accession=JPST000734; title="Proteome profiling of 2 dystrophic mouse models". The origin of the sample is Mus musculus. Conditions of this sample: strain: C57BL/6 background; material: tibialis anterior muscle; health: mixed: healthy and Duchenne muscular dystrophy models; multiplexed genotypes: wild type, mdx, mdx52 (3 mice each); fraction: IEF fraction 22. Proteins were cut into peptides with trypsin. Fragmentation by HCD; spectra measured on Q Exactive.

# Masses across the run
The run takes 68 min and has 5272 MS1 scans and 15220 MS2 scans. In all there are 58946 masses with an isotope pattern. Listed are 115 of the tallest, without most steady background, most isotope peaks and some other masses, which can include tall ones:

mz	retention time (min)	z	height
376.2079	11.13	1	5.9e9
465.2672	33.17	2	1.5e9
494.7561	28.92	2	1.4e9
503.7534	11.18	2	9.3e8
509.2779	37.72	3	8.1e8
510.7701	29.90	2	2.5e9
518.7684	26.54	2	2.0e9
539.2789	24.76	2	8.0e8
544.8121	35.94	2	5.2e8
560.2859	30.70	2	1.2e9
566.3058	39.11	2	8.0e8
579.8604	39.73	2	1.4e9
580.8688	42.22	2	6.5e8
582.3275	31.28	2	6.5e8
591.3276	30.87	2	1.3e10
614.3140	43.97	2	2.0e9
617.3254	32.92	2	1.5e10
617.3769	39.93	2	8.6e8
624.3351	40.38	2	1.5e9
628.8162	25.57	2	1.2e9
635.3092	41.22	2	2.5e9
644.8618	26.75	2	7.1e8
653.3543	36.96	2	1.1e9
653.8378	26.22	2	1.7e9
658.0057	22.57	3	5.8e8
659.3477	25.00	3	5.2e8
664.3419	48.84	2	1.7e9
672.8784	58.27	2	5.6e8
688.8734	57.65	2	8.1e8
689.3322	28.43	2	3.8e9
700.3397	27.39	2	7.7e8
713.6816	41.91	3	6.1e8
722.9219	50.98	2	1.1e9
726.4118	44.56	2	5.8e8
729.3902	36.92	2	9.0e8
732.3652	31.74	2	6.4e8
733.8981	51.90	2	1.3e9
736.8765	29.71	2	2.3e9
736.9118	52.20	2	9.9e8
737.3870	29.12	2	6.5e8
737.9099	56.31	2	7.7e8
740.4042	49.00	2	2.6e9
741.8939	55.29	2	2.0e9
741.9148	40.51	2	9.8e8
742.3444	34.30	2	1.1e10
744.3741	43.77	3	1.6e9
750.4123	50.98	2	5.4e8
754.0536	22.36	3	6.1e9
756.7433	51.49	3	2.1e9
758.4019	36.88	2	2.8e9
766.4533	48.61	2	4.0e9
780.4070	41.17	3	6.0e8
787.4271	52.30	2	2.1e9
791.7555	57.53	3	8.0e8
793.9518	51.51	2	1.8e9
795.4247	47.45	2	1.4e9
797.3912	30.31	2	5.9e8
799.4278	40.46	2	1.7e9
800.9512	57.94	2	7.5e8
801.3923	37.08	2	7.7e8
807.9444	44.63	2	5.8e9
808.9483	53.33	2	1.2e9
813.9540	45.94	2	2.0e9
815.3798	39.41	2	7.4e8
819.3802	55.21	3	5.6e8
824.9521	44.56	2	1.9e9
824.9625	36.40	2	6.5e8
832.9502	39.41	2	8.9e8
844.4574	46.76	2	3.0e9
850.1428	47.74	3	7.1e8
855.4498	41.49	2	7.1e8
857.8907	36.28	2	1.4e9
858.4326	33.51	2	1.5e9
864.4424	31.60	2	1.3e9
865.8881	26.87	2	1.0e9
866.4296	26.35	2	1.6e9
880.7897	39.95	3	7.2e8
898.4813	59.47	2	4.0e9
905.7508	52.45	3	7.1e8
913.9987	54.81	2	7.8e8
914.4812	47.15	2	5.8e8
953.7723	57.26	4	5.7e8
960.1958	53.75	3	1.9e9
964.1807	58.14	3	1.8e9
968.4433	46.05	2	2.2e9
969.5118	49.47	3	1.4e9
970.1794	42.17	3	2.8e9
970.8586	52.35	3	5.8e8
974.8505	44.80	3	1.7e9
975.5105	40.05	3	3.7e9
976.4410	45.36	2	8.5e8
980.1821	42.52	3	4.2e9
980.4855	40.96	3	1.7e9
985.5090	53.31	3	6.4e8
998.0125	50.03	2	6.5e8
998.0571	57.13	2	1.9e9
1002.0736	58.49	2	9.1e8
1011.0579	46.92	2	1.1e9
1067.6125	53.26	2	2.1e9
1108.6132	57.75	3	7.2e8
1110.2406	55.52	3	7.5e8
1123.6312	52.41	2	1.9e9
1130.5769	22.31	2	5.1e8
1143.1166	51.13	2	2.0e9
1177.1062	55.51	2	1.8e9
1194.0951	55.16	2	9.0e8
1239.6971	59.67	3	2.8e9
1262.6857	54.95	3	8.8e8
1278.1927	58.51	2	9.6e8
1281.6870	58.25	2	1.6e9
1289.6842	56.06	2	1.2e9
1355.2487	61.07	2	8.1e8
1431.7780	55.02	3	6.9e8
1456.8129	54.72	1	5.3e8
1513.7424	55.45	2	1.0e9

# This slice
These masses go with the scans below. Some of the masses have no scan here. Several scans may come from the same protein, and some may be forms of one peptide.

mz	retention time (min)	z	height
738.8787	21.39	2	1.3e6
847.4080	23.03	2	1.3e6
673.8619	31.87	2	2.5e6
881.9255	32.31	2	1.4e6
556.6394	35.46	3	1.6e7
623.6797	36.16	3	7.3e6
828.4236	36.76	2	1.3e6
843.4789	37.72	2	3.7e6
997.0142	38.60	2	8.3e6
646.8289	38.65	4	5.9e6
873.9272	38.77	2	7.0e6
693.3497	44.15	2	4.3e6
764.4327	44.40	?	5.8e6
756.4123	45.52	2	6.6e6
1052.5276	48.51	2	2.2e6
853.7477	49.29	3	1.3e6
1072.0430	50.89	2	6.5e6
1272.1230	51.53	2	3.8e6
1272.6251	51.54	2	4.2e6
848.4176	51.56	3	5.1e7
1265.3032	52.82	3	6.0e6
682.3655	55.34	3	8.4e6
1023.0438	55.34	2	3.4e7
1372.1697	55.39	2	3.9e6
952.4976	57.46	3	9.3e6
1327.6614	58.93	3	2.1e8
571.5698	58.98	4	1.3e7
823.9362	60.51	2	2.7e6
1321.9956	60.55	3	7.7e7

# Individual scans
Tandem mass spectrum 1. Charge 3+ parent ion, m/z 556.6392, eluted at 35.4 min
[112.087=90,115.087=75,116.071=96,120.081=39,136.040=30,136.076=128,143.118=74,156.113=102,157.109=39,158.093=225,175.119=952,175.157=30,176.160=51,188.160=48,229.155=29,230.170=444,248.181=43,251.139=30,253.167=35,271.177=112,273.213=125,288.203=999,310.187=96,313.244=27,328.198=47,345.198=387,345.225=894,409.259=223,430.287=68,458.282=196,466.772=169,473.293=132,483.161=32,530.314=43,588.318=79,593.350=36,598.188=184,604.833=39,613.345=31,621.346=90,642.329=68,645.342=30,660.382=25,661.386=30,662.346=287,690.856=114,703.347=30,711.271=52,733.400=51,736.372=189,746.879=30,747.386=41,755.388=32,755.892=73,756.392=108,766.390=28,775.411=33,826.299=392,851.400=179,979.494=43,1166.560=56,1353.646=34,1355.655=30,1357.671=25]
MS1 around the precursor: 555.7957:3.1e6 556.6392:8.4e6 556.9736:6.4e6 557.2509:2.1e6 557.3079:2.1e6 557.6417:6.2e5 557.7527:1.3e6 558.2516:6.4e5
Hits: {"(tmt)-DLYDDK(tmt)DGLR": "99%"}
From: Splicing factor 3A subunit 3 (Sf3a3, Q9D554)
Ion assignments: y1 = 175.119; y2 = 288.203; y3 = 345.225; y5^2+ = 409.259; y6^2+ = 466.772; b1 = 345.198; b2 = 458.282; b3 = 621.346; b4 = 736.372; b5 = 851.400; b6^2+ = 604.833; b7^2+ = 662.346; b8^2+ = 690.856; y1-18 = 157.109; y1-17 = 158.093; y2-17 = 271.177; y3-17 = 328.198; a2 = 430.287; a3 = 593.350; int DK(tmt) = 473.293; int K(tmt)DG = 530.314; int DDK(tmt) = 588.318; int DK(tmt)DG = 645.342; int DDK(tmt)D = 703.347; imm(R-17) = 112.087; imm(Y) = 136.076; cleaved tag = 230.170

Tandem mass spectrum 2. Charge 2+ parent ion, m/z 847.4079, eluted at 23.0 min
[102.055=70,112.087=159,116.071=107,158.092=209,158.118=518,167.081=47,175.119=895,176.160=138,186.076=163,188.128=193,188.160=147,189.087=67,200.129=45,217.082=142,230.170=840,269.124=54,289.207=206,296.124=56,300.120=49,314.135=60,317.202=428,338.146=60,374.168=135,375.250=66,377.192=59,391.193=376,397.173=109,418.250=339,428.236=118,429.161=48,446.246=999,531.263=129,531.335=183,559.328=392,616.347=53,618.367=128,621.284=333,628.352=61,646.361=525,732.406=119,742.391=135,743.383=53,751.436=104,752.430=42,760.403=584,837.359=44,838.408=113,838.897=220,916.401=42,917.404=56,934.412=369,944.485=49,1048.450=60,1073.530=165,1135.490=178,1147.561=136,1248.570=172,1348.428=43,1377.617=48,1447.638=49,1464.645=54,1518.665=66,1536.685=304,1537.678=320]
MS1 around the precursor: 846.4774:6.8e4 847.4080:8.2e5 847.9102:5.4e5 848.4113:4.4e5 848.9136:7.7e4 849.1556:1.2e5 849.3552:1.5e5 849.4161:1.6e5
Hits: {"(tmt)-SELSNPSETESER": "99%"}
From: RNA-binding protein FXR1 (Fxr1, Q61584)
Ion assignments: y1 = 175.119; y3 = 391.193; y5 = 621.284; y7 = 837.359; y8 = 934.412; y9 = 1048.450; y10 = 1135.490; y11 = 1248.570; y12 = 1377.617; b1 = 317.202; b2 = 446.246; b3 = 559.328; b4 = 646.361; b5 = 760.403; b7 = 944.485; b8 = 1073.530; y1-17 = 158.092; y3-17 = 374.168; y8-18 = 916.401; b2-18 = 428.236; b4-18 = 628.352; b5-18 = 742.391; b5-17 = 743.383; a1 = 289.207; a2 = 418.250; a3 = 531.335; a4 = 618.367; a5 = 732.406; precursor-18^2+ = 838.408; precursor-17^2+ = 838.897; int SE-28 = 189.087; int SE = 217.082; int PSE-18 = 296.124; int PSE = 314.135; imm(E) = 102.055; imm(R-17) = 112.087; cleaved tag = 230.170

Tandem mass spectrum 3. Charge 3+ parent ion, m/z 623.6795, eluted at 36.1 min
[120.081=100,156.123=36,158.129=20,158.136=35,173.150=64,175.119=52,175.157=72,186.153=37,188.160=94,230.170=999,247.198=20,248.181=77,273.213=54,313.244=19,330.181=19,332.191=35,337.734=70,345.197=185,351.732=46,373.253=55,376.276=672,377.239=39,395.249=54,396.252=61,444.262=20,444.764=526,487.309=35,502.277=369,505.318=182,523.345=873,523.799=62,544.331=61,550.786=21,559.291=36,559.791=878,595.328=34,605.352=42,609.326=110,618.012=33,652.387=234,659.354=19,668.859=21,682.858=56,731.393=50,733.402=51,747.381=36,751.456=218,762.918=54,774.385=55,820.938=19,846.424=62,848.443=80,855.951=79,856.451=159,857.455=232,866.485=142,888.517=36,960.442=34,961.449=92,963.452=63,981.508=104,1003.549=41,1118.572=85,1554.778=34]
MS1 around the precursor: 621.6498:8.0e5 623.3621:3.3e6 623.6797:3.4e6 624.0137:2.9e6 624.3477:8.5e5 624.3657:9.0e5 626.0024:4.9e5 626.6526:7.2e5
Hits: {"(tmt)-DK(tmt)ADDDVFEK(tmt)": "99%"}
From: Eukaryotic translation initiation factor 4 gamma 3 (Eif4g3, Q80XI3)
Ion assignments: y1 = 376.276; y2 = 505.318; y3 = 652.387; y4 = 751.456; y5 = 866.485; y6 = 981.508; y9^2+ = 762.918; b1 = 345.197; b2^2+ = 351.732; b4 = 888.517; b4^2+ = 444.764; b5 = 1003.549; b5^2+ = 502.277; b6 = 1118.572; b6^2+ = 559.791; b7^2+ = 609.326; b8^2+ = 682.858; b9^2+ = 747.381; y2-18 = 487.309; b6-18^2+ = 550.786; int K(tmt)AD = 544.331; int K(tmt)ADD = 659.354; imm(F) = 120.081; cleaved tag = 230.170

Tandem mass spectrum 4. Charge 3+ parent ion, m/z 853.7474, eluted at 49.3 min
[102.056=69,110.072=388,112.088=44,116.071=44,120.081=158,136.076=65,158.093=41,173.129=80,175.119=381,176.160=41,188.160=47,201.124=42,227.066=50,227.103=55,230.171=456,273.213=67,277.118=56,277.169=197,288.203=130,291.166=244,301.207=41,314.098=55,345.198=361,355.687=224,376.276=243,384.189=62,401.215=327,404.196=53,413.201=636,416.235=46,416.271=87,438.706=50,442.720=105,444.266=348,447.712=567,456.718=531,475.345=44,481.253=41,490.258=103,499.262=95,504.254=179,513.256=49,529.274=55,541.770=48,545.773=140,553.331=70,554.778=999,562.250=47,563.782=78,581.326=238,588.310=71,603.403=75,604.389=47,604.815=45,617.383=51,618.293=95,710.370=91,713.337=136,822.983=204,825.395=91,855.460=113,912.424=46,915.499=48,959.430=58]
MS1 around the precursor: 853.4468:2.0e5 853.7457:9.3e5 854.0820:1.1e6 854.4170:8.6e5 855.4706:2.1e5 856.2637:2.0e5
Hits: {"(tmt)-DVHEDSLTVVFENNW(ox)QPER": "70%", "something unlisted": "30%"}
From: RNA-binding protein FXR1 (Fxr1, Q61584), if the peptide is right
Ion assignments: y1 = 175.119; y3 = 401.215; y4 = 529.274; y7 = 959.430; b1 = 345.198; b2 = 444.266; b3 = 581.326; b3^2+ = 291.166; b4 = 710.370; b4^2+ = 355.687; b5 = 825.395; b5^2+ = 413.201; b6 = 912.424; b6^2+ = 456.718; b7^2+ = 513.256; b8^2+ = 563.782; y1-17 = 158.093; y3-17 = 384.189; y5-18 = 713.337; b5-18^2+ = 404.196; b6-18^2+ = 447.712; b7-18^2+ = 504.254; b8-18^2+ = 554.778; a2 = 416.271; a3 = 553.331; int SL-28 = 173.129; int SL = 201.124; int PE = 227.103; int FE = 277.118; imm(E) = 102.056; imm(H) = 110.072; imm(R-17) = 112.088; imm(F) = 120.081; cleaved tag = 230.171

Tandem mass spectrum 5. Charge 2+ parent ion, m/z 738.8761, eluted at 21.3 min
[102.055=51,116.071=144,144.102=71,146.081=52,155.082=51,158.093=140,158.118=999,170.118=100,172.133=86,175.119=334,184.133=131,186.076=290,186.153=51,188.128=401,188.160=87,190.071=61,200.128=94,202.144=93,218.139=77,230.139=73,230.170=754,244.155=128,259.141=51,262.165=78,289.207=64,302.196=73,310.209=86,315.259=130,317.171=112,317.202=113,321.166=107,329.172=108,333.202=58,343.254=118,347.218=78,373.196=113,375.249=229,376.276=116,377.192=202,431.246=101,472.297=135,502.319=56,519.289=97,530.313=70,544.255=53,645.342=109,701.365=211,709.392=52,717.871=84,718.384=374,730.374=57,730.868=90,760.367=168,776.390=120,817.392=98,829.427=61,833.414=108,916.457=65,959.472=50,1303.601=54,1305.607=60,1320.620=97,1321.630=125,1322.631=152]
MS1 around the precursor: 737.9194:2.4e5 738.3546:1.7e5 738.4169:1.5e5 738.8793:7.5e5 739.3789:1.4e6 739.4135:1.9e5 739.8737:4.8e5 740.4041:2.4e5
Hits: {"(tmt)-IENDQEATATR": "99%"}
From: Kinesin-like protein KIF13A (Kif13a, Q9EQW7)
Ion assignments: y1 = 175.119; y5 = 519.289; y7 = 776.390; b1 = 343.254; b2 = 472.297; b4 = 701.365; b5 = 829.427; y1-17 = 158.093; y2-17 = 259.141; a1 = 315.259; imm(E) = 102.055; cleaved tag = 230.170

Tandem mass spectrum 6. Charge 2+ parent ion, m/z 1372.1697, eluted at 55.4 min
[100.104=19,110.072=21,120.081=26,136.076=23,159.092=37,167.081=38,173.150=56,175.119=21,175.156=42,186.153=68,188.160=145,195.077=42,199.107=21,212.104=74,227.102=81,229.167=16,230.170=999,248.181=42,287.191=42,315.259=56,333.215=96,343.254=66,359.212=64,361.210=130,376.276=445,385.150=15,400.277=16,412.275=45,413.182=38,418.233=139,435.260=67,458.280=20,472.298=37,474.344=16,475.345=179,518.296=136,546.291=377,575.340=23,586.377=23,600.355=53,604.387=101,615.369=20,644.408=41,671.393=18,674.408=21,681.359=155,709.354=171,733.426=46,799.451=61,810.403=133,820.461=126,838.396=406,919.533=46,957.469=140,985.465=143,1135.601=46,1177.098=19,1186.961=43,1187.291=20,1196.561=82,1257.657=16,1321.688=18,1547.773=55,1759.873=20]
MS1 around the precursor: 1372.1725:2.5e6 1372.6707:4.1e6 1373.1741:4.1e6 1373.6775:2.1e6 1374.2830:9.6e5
Hits: {"(tmt)-MGQYEFPNPEWSEVSEEVK(tmt)": "99%"}
From: MAP kinase-activated protein kinase 2 (Mapkapk2, P49138)
Ion assignments: y1 = 376.276; y2 = 475.345; y3 = 604.387; y4 = 733.426; y5 = 820.461; y6 = 919.533; y8 = 1135.601; y9 = 1321.688; y11 = 1547.773; b1 = 361.210; b2 = 418.233; b3 = 546.291; b4 = 709.354; b5 = 838.396; b6 = 985.465; b8 = 1196.561; y3-18 = 586.377; a1 = 333.215; a3 = 518.296; a4 = 681.359; a5 = 810.403; a6 = 957.469; int PE-28 = 199.107; int PN = 212.104; int PE = 227.102; int PEW = 413.182; imm(F) = 120.081; imm(Y) = 136.076; imm(W) = 159.092; cleaved tag = 230.170

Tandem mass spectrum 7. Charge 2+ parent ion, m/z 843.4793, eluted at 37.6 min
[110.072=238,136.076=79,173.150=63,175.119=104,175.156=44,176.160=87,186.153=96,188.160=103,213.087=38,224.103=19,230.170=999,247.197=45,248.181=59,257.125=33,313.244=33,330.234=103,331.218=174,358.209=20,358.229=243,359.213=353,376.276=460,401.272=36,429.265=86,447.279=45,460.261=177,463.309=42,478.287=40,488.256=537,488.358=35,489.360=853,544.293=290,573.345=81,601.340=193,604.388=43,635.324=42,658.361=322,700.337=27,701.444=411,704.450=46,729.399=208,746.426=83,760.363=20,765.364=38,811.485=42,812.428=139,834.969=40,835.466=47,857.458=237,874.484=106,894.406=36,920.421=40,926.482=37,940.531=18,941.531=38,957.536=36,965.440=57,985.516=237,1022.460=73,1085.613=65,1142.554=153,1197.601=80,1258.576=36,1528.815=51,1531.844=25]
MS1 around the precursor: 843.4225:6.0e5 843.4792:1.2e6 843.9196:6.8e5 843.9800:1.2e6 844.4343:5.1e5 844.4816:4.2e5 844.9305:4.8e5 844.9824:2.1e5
Hits: {"(tmt)-EELGAQQPDLK(tmt)": "99%"}
From: Sepiapterin reductase (Spr, Q64105)
Ion assignments: y1 = 376.276; y2 = 489.360; y3 = 604.388; y4 = 701.444; y8 = 1085.613; b1 = 359.213; b2 = 488.256; b3 = 601.340; b4 = 658.361; b5 = 729.399; b6 = 857.458; b7 = 985.516; b9 = 1197.601; y5-18 = 811.485; y6-17 = 940.531; a1 = 331.218; a2 = 460.261; a3 = 573.345; precursor-17^2+ = 834.969; int PD = 213.087; int QQ = 257.125; cleaved tag = 230.170; precursor-17^2+ iso1 = 835.466

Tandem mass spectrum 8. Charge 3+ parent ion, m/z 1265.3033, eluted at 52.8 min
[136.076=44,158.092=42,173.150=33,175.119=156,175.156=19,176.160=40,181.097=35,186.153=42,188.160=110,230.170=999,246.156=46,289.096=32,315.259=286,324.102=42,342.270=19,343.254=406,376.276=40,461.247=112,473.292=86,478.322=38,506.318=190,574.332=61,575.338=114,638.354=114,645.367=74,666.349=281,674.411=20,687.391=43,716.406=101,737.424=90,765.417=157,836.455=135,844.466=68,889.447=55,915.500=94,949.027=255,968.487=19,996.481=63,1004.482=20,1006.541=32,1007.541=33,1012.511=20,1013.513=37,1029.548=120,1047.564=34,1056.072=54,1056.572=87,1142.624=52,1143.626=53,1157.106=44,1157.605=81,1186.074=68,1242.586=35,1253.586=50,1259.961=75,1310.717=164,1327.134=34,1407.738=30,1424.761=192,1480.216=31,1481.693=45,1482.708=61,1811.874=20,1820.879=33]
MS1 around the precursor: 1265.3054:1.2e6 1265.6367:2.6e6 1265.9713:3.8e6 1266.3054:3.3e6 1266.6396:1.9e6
Hits: {"(tmt)-IYC(cam)VAC(cam)QELDSDVDK(tmt)DNPALNAQAALSQAR": "99%"}
From: Protein ZNRD2 (Znrd2, P56873)
Ion assignments: y1 = 175.119; y2 = 246.156; y4 = 461.247; y5 = 574.332; y6 = 645.367; y7 = 716.406; y8 = 844.466; y9 = 915.500; y10 = 1029.548; y11 = 1142.624; y13 = 1310.717; y14 = 1424.761; y16^2+ = 949.027; y17^2+ = 1006.541; y18^2+ = 1056.072; y20^2+ = 1157.106; b1 = 343.254; b2 = 506.318; b3 = 666.349; b4 = 765.417; b5 = 836.455; b6 = 996.481; b8 = 1253.586; b10 = 1481.693; b17^2+ = 1242.586; y1-17 = 158.092; y10-17 = 1012.511; y14-17 = 1407.738; y18-17^2+ = 1047.564; a1 = 315.259; a2 = 478.322; a3 = 638.354; a4 = 737.424; a6 = 968.487; int C(cam)Q = 289.096; int YC(cam) = 324.102; int DK(tmt) = 473.292; int DVDK(tmt) = 687.391; imm(Y) = 136.076; cleaved tag = 230.170; y18^2+ iso1 = 1056.572; y11 iso1 = 1143.626; y20^2+ iso1 = 1157.605; b10 iso1 = 1482.708

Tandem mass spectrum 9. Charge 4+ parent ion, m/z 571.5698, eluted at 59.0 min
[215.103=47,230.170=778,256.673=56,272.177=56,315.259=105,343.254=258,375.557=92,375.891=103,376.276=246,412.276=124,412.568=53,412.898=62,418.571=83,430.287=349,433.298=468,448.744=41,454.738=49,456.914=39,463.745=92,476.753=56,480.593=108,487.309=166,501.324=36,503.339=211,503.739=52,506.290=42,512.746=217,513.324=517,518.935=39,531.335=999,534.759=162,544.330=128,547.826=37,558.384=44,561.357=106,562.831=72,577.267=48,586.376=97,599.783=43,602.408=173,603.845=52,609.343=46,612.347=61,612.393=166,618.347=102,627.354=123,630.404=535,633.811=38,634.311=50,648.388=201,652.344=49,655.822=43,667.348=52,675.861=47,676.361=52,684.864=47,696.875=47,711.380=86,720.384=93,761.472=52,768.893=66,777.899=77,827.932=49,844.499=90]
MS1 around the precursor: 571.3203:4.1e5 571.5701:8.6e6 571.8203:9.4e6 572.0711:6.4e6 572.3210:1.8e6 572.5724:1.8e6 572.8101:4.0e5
Hits: no reliable match

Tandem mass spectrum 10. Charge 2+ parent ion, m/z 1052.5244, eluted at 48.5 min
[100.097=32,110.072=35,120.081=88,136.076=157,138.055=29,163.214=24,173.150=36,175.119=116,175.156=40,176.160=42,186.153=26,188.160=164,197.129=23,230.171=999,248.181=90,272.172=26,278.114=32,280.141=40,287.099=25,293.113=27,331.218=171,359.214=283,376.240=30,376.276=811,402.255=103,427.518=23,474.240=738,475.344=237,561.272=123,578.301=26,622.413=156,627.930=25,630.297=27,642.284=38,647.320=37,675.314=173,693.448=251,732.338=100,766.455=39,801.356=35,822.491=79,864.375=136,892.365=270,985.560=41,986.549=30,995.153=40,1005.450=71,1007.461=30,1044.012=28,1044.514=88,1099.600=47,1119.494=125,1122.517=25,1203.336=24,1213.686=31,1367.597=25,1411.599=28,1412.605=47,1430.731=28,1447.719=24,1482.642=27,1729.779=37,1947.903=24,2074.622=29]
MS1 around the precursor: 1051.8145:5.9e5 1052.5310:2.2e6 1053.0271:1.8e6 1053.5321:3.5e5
Hits: {"(tmt)-EDSNGC(cam)INYEAFVK(tmt)": "99%"}
From: Myosin light chain 1/3, skeletal muscle isoform (Myl1, P05977) (or a close relative)
Ion assignments: y1 = 376.276; y2 = 475.344; y3 = 622.413; y4 = 693.448; y5 = 822.491; y6 = 985.560; y7 = 1099.600; b1 = 359.214; b2 = 474.240; b3 = 561.272; b4 = 675.314; b5 = 732.338; b6 = 892.365; b7 = 1005.450; b8 = 1119.494; b10 = 1411.599; b11 = 1482.642; a1 = 331.218; a4 = 647.320; a6 = 864.375; precursor-17^2+ = 1044.012; int NY = 278.114; int YE = 293.113; imm(F) = 120.081; imm(Y) = 136.076; cleaved tag = 230.171; b10 iso1 = 1412.605

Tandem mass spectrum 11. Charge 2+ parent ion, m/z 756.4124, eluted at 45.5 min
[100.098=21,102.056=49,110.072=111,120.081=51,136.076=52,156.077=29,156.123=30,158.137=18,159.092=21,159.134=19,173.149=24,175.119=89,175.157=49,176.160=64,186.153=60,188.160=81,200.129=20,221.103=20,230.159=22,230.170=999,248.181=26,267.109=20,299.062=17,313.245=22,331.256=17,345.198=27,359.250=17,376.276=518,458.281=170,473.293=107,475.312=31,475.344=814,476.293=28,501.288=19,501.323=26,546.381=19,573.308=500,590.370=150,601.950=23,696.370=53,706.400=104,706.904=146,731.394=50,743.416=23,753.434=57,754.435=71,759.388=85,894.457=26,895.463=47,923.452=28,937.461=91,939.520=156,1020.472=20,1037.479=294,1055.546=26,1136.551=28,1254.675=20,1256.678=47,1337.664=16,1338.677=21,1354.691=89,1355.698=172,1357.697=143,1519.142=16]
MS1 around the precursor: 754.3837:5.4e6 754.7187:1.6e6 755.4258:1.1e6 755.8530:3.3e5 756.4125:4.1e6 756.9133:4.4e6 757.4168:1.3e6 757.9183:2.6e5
Hits: {"(tmt)-K(succ)DWYDVK(tmt)": "90%"}
From: Small ribosomal subunit protein eS1 (Rps3a, P97351)
Ion assignments: y1 = 376.276; y2 = 475.344; y3 = 590.370; y4 = 753.434; y5 = 939.520; b1 = 458.281; b2 = 573.308; b3 = 759.388; b5 = 1037.479; b6 = 1136.551; y1-17 = 359.250; a3 = 731.394; imm(Y) = 136.076; imm(W) = 159.092; cleaved tag = 230.170

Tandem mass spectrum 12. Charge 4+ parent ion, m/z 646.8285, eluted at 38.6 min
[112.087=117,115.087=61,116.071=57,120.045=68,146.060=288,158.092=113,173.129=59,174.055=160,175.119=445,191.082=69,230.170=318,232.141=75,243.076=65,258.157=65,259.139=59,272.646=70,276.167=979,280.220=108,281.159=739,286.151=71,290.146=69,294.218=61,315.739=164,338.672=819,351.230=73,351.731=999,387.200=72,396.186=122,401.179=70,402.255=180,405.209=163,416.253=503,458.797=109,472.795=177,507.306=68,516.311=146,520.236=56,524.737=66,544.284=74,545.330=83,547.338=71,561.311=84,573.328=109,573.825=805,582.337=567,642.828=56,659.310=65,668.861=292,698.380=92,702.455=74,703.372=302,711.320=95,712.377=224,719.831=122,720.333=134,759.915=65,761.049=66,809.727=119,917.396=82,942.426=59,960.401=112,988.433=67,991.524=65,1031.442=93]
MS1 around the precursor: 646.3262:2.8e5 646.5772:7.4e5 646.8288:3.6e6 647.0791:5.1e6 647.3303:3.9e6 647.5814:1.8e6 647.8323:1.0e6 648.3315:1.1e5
Hits: {"(tmt)-K(tmt)DELSDW(kyn)SLAGEDDRETR": "90%"}
From: RNA-binding protein FXR1 (Fxr1, Q61584)
Ion assignments: y1 = 175.119; y2 = 276.167; y3 = 405.209; y4 = 561.311; y4^2+ = 281.159; y5^2+ = 338.672; y6^2+ = 396.186; y9^2+ = 524.737; y12^2+ = 719.831; b1^2+ = 294.218; b2 = 702.455; b2^2+ = 351.731; b3^2+ = 416.253; b4^2+ = 472.795; b5^2+ = 516.311; b6^2+ = 573.825; b7^2+ = 668.861; b8^2+ = 712.377; y1-17 = 158.092; y2-18 = 258.157; y2-17 = 259.139; y3-18 = 387.200; y4-17 = 544.284; y4-17^2+ = 272.646; y5-17 = 659.310; y8-17 = 960.401; y9-17 = 1031.442; y12-17^2+ = 711.320; b5-18^2+ = 507.306; b8-18^2+ = 703.372; b9-18^2+ = 759.915; int RE = 286.151; int DRE = 401.179; imm(R-17) = 112.087; cleaved tag = 230.170; y12^2+ iso1 = 720.333

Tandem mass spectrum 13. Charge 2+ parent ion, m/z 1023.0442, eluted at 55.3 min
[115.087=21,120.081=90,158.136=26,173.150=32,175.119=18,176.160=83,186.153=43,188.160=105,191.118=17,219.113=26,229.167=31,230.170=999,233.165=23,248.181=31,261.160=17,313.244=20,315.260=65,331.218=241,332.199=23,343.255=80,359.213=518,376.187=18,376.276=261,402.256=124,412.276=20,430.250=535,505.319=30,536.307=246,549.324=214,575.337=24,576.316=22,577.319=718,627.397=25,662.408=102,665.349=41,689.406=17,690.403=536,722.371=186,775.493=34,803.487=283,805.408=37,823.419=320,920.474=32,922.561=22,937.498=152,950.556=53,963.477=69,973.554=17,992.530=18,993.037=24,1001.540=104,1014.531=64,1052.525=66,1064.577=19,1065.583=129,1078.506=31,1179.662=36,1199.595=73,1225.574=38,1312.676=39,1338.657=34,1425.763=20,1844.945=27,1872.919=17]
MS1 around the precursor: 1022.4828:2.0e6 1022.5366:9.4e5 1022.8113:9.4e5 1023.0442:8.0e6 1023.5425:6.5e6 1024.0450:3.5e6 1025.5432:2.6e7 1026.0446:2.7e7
Hits: {"(tmt)-EAFLLFDRTGEC(cam)K(tmt) with an M+1 precursor": "90%"}
From: Myosin light chain 1/3, skeletal muscle isoform (Myl1, P05977)
Ion assignments: y1 = 376.276; y2 = 536.307; y3 = 665.349; y4 = 722.371; y5 = 823.419; b1 = 359.213; b2 = 430.250; b3 = 577.319; b4 = 690.403; b5 = 803.487; b6 = 950.556; b7 = 1065.583; y5-18 = 805.408; a1 = 331.218; a2 = 402.256; a3 = 549.324; a4 = 662.408; a5 = 775.493; a6 = 922.561; int AF-28 = 191.118; int AF = 219.113; int FL-28 = 233.165; int FL = 261.160; int AFL = 332.199; int LFD = 376.187; imm(F) = 120.081; cleaved tag = 230.170

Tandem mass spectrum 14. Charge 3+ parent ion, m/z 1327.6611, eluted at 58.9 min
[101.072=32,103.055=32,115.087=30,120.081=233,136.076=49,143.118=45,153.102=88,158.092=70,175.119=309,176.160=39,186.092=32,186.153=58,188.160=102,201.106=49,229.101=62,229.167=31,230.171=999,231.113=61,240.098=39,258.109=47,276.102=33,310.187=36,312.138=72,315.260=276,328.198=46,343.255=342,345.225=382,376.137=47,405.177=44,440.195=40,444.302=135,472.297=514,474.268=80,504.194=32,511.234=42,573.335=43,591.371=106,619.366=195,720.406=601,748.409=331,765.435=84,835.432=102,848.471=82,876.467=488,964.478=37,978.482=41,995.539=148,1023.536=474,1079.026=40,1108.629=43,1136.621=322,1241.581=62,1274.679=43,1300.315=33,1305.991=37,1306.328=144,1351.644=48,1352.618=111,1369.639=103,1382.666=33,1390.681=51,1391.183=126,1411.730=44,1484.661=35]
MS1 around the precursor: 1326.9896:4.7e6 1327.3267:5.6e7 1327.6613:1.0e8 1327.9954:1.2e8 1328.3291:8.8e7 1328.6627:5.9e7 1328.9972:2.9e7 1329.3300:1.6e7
Hits: {"(tmt)-IEFEQFLPM(ox)MQAISNNK(tmt)DQGGYEDFVEGLR with an M+1 precursor": "55%", "(tmt)-IEFEQFLPMM(ox)QAISNNK(tmt)DQGGYEDFVEGLR with an M+1 precursor": "40%"}
These differ only in where the modification sits.
From: Myosin light chain 1/3, skeletal muscle isoform (Myl1, P05977)
Ion assignments for the first candidate: y1 = 175.119; y3 = 345.225; y4 = 474.268; y5 = 573.335; y6 = 720.406; y7 = 835.432; y8 = 964.478; y11 = 1241.581; y12 = 1369.639; y13 = 1484.661; y15^2+ = 978.482; y17^2+ = 1079.026; b1 = 343.255; b2 = 472.297; b3 = 619.366; b4 = 748.409; b5 = 876.467; b6 = 1023.536; b7 = 1136.621; y1-17 = 158.092; y3-17 = 328.198; y12-17 = 1352.618; a1 = 315.260; a2 = 444.302; a3 = 591.371; a5 = 848.471; a6 = 995.539; a7 = 1108.629; precursor-64^3+ = 1305.991; int EQ-18 = 240.098; int EQ = 258.109; int PM(ox)M = 376.137; int FEQ = 405.177; int PM(ox)MQ = 504.194; imm(Q) = 101.072; imm(F) = 120.081; imm(Y) = 136.076; cleaved tag = 230.171; precursor-64^3+ iso1 = 1306.328

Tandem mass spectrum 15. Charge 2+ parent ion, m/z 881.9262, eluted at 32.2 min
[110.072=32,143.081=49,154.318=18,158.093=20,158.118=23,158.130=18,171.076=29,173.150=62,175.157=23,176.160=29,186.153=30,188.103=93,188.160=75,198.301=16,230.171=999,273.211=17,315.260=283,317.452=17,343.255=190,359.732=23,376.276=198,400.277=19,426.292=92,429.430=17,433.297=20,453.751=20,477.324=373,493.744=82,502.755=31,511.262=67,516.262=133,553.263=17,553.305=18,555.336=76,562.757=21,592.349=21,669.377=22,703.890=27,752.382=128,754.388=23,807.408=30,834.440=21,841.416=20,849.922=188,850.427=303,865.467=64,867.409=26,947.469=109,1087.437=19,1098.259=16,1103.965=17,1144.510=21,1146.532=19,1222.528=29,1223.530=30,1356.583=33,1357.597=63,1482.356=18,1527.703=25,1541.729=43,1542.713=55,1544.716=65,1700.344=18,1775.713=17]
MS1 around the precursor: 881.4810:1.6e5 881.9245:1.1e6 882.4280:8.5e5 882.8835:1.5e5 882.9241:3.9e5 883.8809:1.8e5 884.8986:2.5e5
Hits: {"(tmt)-IM(ox)ENYDC(cam)DTK(tmt)": "99%"}
From: ATP-binding cassette sub-family F member 3 (Abcf3, Q8K268)
Ion assignments: y1 = 376.276; y2 = 477.324; y3 = 592.349; y4 = 752.382; y5 = 867.409; y7 = 1144.510; b1 = 343.255; b2-64 = 426.292; b3-64 = 555.336; b4-64 = 669.377; b6-64 = 947.469; b8-64 = 1222.528; a1 = 315.260; precursor-64^2+ = 849.922; cleaved tag = 230.171; precursor-64^2+ iso1 = 850.427; b8-64 iso1 = 1223.530

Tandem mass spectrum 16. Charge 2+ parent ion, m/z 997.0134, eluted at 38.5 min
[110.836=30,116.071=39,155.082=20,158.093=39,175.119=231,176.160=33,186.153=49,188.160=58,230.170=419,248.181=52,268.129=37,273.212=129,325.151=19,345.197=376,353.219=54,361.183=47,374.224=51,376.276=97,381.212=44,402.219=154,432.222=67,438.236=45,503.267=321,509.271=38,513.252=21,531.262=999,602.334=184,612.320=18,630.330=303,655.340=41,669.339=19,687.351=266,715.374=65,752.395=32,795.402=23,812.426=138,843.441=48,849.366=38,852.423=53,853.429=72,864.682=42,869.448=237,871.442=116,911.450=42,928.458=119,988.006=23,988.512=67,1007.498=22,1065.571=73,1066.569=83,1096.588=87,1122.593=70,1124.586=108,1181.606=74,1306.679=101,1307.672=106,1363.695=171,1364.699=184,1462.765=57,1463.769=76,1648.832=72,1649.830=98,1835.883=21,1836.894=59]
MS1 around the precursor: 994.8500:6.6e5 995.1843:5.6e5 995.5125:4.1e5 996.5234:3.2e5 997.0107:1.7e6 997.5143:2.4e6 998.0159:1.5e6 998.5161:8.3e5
Hits: {"(tmt)-DGEVGPSGPVGPP(ox)GLAGER": "75%", "something unlisted": "25%"}
From: Collagen alpha-2(V) chain (Col5a2, Q3U962), if the peptide is right
Ion assignments: y1 = 175.119; y3 = 361.183; y4 = 432.222; y7 = 715.374; y8 = 812.426; y9 = 869.448; y11 = 1065.571; y12 = 1122.593; y14 = 1306.679; y15 = 1363.695; y16 = 1462.765; y18 = 1648.832; b1 = 345.197; b2 = 402.219; b3 = 531.262; b4 = 630.330; b5 = 687.351; b7 = 871.442; b8 = 928.458; b10 = 1124.586; b11 = 1181.606; y1-17 = 158.093; y8-17 = 795.402; y9-17 = 852.423; b3-18 = 513.252; b4-18 = 612.320; b5-18 = 669.339; b7-18 = 853.429; b9-18 = 1007.498; a2 = 374.224; a3 = 503.267; a4 = 602.334; a7 = 843.441; a10 = 1096.588; precursor-18^2+ = 988.006; int GP = 155.082; int GPP(ox) = 268.129; int GPP(ox)G = 325.151; int PP(ox)GL = 381.212; int PSGPV = 438.236; int PP(ox)GLAG = 509.271; cleaved tag = 230.170; y11 iso1 = 1066.569; y14 iso1 = 1307.672; y15 iso1 = 1364.699; y16 iso1 = 1463.769; y18 iso1 = 1649.830

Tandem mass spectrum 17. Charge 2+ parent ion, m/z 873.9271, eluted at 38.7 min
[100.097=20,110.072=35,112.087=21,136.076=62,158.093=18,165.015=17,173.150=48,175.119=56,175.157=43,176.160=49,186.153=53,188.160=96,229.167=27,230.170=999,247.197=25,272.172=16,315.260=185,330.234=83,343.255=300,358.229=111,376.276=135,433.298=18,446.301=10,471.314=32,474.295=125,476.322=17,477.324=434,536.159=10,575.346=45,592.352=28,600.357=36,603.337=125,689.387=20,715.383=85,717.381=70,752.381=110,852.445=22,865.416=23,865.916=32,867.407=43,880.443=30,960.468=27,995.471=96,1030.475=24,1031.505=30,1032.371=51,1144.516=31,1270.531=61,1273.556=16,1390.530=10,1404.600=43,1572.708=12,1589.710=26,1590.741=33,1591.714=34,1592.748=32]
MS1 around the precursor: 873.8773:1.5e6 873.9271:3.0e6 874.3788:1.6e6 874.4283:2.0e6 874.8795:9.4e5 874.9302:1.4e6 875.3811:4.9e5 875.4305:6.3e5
Against scan 15, this peptide measures about 16.00 Da lighter. Recurring here: scan 15's b1, y1, y2, y3, y4, y5 and y7.
Hits: {"(tmt)-IMENYDC(cam)DTK(tmt)": "99%"}
From: ATP-binding cassette sub-family F member 3 (Abcf3, Q8K268)
Ion assignments: y1 = 376.276; y2 = 477.324; y3 = 592.352; y4 = 752.381; y5 = 867.407; y6 = 1030.475; y7 = 1144.516; y8 = 1273.556; y9 = 1404.600; b1 = 343.255; b2 = 474.295; b3 = 603.337; b4 = 717.381; b5 = 880.443; b6 = 995.471; b8 = 1270.531; a1 = 315.260; a2 = 446.301; a3 = 575.346; a4 = 689.387; a5 = 852.445; precursor-17^2+ = 865.416; imm(Y) = 136.076; cleaved tag = 230.170; precursor-17^2+ iso1 = 865.916

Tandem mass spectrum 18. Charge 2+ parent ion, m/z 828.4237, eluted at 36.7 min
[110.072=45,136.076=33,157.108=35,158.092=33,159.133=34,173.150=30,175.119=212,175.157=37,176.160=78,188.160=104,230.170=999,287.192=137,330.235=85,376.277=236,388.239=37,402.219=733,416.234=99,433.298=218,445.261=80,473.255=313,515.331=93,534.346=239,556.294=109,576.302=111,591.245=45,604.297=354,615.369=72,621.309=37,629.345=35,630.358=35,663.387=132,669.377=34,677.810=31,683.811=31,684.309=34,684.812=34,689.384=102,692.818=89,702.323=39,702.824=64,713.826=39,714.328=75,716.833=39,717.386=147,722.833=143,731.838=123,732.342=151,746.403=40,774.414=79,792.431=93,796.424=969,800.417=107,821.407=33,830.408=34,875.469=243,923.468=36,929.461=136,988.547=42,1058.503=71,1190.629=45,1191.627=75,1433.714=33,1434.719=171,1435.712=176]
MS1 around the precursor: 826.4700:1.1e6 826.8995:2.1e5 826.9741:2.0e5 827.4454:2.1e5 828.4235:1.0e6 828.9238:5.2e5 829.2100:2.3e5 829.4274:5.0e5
Hits: {"(tmt)-GDAMIM(ox)EETGK(tmt)": "99%"}
From: Proliferation-associated protein 2G4 (Pa2g4, P50580)
Ion assignments: y1 = 376.277; y2 = 433.298; y3 = 534.346; y4 = 663.387; y5 = 792.431; b1 = 287.192; b2 = 402.219; b3 = 473.255; b4 = 604.297; b5 = 717.386; y5-18 = 774.414; y6-64 = 875.469; y7-64 = 988.547; y9-64 = 1190.629; b6-64 = 800.417; b7-64 = 929.461; b8-64 = 1058.503; a3 = 445.261; a4 = 576.302; a5 = 689.384; precursor-64^2+ = 796.424; cleaved tag = 230.170

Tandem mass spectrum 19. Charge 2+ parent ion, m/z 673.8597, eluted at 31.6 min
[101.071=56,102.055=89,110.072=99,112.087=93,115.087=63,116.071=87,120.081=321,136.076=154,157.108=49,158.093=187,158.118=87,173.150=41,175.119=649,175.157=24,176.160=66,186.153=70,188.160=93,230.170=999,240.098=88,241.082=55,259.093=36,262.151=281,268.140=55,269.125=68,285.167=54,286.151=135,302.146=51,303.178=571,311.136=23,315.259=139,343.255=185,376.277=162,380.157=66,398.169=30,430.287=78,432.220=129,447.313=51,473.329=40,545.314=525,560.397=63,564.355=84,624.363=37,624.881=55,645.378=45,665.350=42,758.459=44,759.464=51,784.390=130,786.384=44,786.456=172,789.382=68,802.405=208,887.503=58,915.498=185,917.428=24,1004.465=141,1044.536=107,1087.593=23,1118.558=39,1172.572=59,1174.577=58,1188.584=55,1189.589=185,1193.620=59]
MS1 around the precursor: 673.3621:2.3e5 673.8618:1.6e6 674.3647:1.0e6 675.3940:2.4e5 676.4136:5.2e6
Hits: {"(tmt)-LSDQLEEQR": "99%"}
From: Nesprin-1 (Syne1, Q6ZWR6)
Ion assignments: y1 = 175.119; y2 = 303.178; y3 = 432.220; y6 = 802.405; y7 = 917.428; y8 = 1004.465; b1 = 343.255; b2 = 430.287; b3 = 545.314; b5 = 786.456; b6 = 915.498; b7 = 1044.536; y1-18 = 157.108; y1-17 = 158.093; y2-18 = 285.167; y2-17 = 286.151; y6-18 = 784.390; a1 = 315.259; a5 = 758.459; a6 = 887.503; precursor-17^2+ = 665.350; int EE-18 = 241.082; int EE = 259.093; imm(Q) = 101.071; imm(E) = 102.055; imm(R-17) = 112.087; cleaved tag = 230.170

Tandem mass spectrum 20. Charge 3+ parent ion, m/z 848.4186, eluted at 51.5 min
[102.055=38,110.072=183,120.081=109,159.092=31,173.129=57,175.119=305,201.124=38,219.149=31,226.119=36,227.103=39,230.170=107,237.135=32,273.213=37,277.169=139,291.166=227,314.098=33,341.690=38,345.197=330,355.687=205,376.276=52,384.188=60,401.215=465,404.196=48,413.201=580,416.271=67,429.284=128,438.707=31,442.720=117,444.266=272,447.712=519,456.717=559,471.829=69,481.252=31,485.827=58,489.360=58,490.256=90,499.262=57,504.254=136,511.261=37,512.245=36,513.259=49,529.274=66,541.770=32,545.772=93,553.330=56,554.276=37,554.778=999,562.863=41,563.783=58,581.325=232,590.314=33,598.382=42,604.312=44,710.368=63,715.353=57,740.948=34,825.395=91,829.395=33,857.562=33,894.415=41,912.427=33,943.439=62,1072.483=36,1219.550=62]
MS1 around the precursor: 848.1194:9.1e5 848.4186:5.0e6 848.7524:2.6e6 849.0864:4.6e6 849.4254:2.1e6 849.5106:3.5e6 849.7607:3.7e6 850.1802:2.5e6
Hits: {"(tmt)-DVHEDSLTVVFENNWQPER": "99%"}
From: RNA-binding protein FXR1 (Fxr1, Q61584)
Ion assignments: y1 = 175.119; y3 = 401.215; y4 = 529.274; y5 = 715.353; y6 = 829.395; y7 = 943.439; y8 = 1072.483; y9 = 1219.550; b1 = 345.197; b2 = 444.266; b3 = 581.325; b3^2+ = 291.166; b4 = 710.368; b4^2+ = 355.687; b5 = 825.395; b5^2+ = 413.201; b6 = 912.427; b6^2+ = 456.717; b7^2+ = 513.259; b8^2+ = 563.783; y3-17 = 384.188; y4-18 = 511.261; y4-17 = 512.245; b5-18^2+ = 404.196; b6-18 = 894.415; b6-18^2+ = 447.712; b7-18^2+ = 504.254; b8-18^2+ = 554.778; b9-18^2+ = 604.312; a2 = 416.271; a3 = 553.330; int SL-28 = 173.129; int SL = 201.124; int QP = 226.119; int PE = 227.103; int VH = 237.135; imm(E) = 102.055; imm(H) = 110.072; imm(F) = 120.081; imm(W) = 159.092; cleaved tag = 230.170

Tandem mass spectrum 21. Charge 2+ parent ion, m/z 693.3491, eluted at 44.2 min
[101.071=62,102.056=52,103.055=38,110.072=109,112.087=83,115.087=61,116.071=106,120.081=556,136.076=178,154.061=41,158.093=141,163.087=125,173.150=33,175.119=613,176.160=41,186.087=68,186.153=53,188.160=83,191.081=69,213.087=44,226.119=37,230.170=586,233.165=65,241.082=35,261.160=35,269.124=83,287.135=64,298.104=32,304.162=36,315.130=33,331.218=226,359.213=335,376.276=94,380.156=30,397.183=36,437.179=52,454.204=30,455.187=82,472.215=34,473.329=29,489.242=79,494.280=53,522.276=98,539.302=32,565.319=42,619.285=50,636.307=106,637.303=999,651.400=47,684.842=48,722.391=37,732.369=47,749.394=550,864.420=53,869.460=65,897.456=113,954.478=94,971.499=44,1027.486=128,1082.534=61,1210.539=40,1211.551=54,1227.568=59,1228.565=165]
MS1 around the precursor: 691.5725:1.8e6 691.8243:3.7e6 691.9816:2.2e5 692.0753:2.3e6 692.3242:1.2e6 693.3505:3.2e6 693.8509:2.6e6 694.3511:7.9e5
Hits: {"(tmt)-EYDLFGQER": "99%"}
From: Ankyrin repeat and SOCS box protein 14 (Asb14, Q8C6Y6)
Ion assignments: y1 = 175.119; y2 = 304.162; y4 = 489.242; y5 = 636.307; y6 = 749.394; y7 = 864.420; y8 = 1027.486; b1 = 359.213; b2 = 522.276; b3 = 637.303; b5 = 897.456; b6 = 954.478; b7 = 1082.534; y1-17 = 158.093; y2-17 = 287.135; y4-17 = 472.215; a1 = 331.218; a2 = 494.280; a5 = 869.460; precursor-17^2+ = 684.842; int GQ = 186.087; int LF-28 = 233.165; int LF = 261.160; int GQE = 315.130; imm(Q) = 101.071; imm(E) = 102.056; imm(R-17) = 112.087; imm(F) = 120.081; imm(Y) = 136.076; cleaved tag = 230.170

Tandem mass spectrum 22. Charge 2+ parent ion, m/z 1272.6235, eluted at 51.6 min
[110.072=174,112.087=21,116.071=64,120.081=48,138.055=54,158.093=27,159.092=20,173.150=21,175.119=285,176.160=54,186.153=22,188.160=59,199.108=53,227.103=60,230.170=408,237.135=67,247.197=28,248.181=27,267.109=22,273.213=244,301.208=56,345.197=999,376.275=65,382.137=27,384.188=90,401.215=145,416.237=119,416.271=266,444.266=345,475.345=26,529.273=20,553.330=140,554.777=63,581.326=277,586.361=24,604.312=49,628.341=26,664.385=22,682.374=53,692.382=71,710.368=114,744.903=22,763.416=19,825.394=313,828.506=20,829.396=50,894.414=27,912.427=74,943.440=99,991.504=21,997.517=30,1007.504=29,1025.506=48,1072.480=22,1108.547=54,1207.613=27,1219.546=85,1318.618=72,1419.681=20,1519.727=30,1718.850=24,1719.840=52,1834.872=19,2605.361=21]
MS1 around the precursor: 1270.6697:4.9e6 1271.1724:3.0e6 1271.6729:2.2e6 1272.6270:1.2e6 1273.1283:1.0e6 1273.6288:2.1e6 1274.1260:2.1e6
Hits: {"(tmt)-DVHEDSLTVVFENNWQPER with an M+1 precursor": "99%"}
From: RNA-binding protein FXR1 (Fxr1, Q61584)
Ion assignments: y1 = 175.119; y3 = 401.215; y4 = 529.273; y6 = 829.396; y7 = 943.440; y8 = 1072.480; y9 = 1219.546; y10 = 1318.618; y14 = 1718.850; b1 = 345.197; b2 = 444.266; b3 = 581.326; b4 = 710.368; b5 = 825.394; b6 = 912.427; b7 = 1025.506; y1-17 = 158.093; y3-17 = 384.188; b6-18 = 894.414; b7-18 = 1007.504; b8-18 = 1108.547; b9-18 = 1207.613; b9-18^2+ = 604.312; a2 = 416.271; a3 = 553.330; a4 = 682.374; a7 = 997.517; int PE-28 = 199.108; int PE = 227.103; int VH = 237.135; int HE = 267.109; int HED = 382.137; imm(H) = 110.072; imm(R-17) = 112.087; imm(F) = 120.081; imm(W) = 159.092; cleaved tag = 230.170; y14 iso1 = 1719.840

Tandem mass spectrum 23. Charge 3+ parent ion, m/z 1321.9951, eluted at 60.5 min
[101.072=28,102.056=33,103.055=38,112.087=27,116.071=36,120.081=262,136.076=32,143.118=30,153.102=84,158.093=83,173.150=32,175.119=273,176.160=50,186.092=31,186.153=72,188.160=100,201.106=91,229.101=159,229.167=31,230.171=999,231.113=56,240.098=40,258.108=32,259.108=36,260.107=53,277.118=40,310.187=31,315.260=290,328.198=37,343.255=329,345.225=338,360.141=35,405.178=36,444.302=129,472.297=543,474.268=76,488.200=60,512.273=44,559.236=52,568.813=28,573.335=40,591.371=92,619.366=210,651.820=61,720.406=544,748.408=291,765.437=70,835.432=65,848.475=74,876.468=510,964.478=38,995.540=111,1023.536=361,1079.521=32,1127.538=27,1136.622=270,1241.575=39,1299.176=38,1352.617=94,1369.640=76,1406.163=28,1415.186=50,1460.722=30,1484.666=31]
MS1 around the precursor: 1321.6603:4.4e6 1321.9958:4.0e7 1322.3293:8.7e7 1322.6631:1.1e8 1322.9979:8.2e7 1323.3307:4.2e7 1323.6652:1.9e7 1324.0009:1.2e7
Hits: {"(tmt)-IEFEQFLPMMQAISNNK(tmt)DQGGYEDFVEGLR": "99%"}
From: Myosin light chain 1/3, skeletal muscle isoform (Myl1, P05977)
Ion assignments: y1 = 175.119; y3 = 345.225; y4 = 474.268; y5 = 573.335; y6 = 720.406; y7 = 835.432; y8 = 964.478; y9 = 1127.538; y11 = 1241.575; y12 = 1369.640; y13 = 1484.666; b1 = 343.255; b2 = 472.297; b3 = 619.366; b4 = 748.408; b5 = 876.468; b6 = 1023.536; b7 = 1136.622; y1-17 = 158.093; y3-17 = 328.198; y12-17 = 1352.617; y23-17^2+ = 1406.163; a1 = 315.260; a2 = 444.302; a3 = 591.371; a5 = 848.475; a6 = 995.540; int PM-28 = 201.106; int PM = 229.101; int EQ-18 = 240.098; int EQ = 258.108; int EF-18 = 259.108; int MQ = 260.107; int EF = 277.118; int PMM = 360.141; int FEQ = 405.178; int PMMQ = 488.200; int PMMQA = 559.236; imm(Q) = 101.072; imm(E) = 102.056; imm(R-17) = 112.087; imm(F) = 120.081; imm(Y) = 136.076; cleaved tag = 230.171

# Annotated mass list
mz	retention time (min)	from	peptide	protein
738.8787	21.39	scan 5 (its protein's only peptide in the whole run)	(tmt)-IENDQEATATR	Kif13a (rests on one peptide)
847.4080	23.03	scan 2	(tmt)-SELSNPSETESER	Fxr1
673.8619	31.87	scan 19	(tmt)-LSDQLEEQR	Syne1
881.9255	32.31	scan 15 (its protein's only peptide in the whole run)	(tmt)-IM(ox)ENYDC(cam)DTK(tmt)	Abcf3 (rests on one peptide)
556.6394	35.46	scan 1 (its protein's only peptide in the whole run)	(tmt)-DLYDDK(tmt)DGLR	Sf3a3 (rests on one peptide)
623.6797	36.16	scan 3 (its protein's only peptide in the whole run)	(tmt)-DK(tmt)ADDDVFEK(tmt)	Eif4g3 (rests on one peptide)
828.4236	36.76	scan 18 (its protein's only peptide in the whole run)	(tmt)-GDAMIM(ox)EETGK(tmt)	Pa2g4 (rests on one peptide)
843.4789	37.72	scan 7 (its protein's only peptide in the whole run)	(tmt)-EELGAQQPDLK(tmt)	Spr (rests on one peptide)
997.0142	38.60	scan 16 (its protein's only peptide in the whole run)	(tmt)-DGEVGPSGPVGPP(ox)GLAGER (uncertain)	Col5a2, if the peptide is right (rests on one peptide)
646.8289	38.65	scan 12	(tmt)-K(tmt)DELSDW(kyn)SLAGEDDRETR	Fxr1
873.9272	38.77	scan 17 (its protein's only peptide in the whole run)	(tmt)-IMENYDC(cam)DTK(tmt)	Abcf3 (rests on one peptide)
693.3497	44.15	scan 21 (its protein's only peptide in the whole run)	(tmt)-EYDLFGQER	Asb14 (rests on one peptide)
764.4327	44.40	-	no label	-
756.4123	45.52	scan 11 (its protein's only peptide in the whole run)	(tmt)-K(succ)DWYDVK(tmt)	Rps3a (rests on one peptide)
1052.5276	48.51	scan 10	(tmt)-EDSNGC(cam)INYEAFVK(tmt)	Myl1 (or a close relative)
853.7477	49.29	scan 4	(tmt)-DVHEDSLTVVFENNW(ox)QPER (uncertain)	Fxr1, if the peptide is right
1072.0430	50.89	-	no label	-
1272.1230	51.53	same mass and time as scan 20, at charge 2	(tmt)-DVHEDSLTVVFENNWQPER	Fxr1
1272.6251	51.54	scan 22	(tmt)-DVHEDSLTVVFENNWQPER with an M+1 precursor	Fxr1
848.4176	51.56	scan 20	(tmt)-DVHEDSLTVVFENNWQPER	Fxr1
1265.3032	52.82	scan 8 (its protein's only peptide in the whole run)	(tmt)-IYC(cam)VAC(cam)QELDSDVDK(tmt)DNPALNAQAALSQAR	Znrd2 (rests on one peptide)
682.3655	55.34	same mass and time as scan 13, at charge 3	(tmt)-EAFLLFDRTGEC(cam)K(tmt) with an M+1 precursor	Myl1
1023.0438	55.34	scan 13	(tmt)-EAFLLFDRTGEC(cam)K(tmt) with an M+1 precursor	Myl1
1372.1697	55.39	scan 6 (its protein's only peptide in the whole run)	(tmt)-MGQYEFPNPEWSEVSEEVK(tmt)	Mapkapk2 (rests on one peptide)
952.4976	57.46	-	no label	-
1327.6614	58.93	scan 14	(tmt)-IEFEQFLPM(ox)MQAISNNK(tmt)DQGGYEDFVEGLR with an M+1 precursor (site uncertain)	Myl1
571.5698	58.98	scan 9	no label	-
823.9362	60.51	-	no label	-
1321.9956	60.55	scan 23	(tmt)-IEFEQFLPMMQAISNNK(tmt)DQGGYEDFVEGLR	Myl1

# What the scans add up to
- Scans 2, 12, 20 and 22: 3 peptides of RNA-binding protein FXR1 (Fxr1, Q61584). These scans cover residues 22-40 and 432-462 of its 677 residues. Scan 4 may belong here too.
- Scans 10, 13, 14 and 23: 3 peptides of Myosin light chain 1/3, skeletal muscle isoform (Myl1, P05977). These scans cover residues 51-63, 102-131 and 170-183 of its 188 residues. 1 of the peptides could also come from a close relative.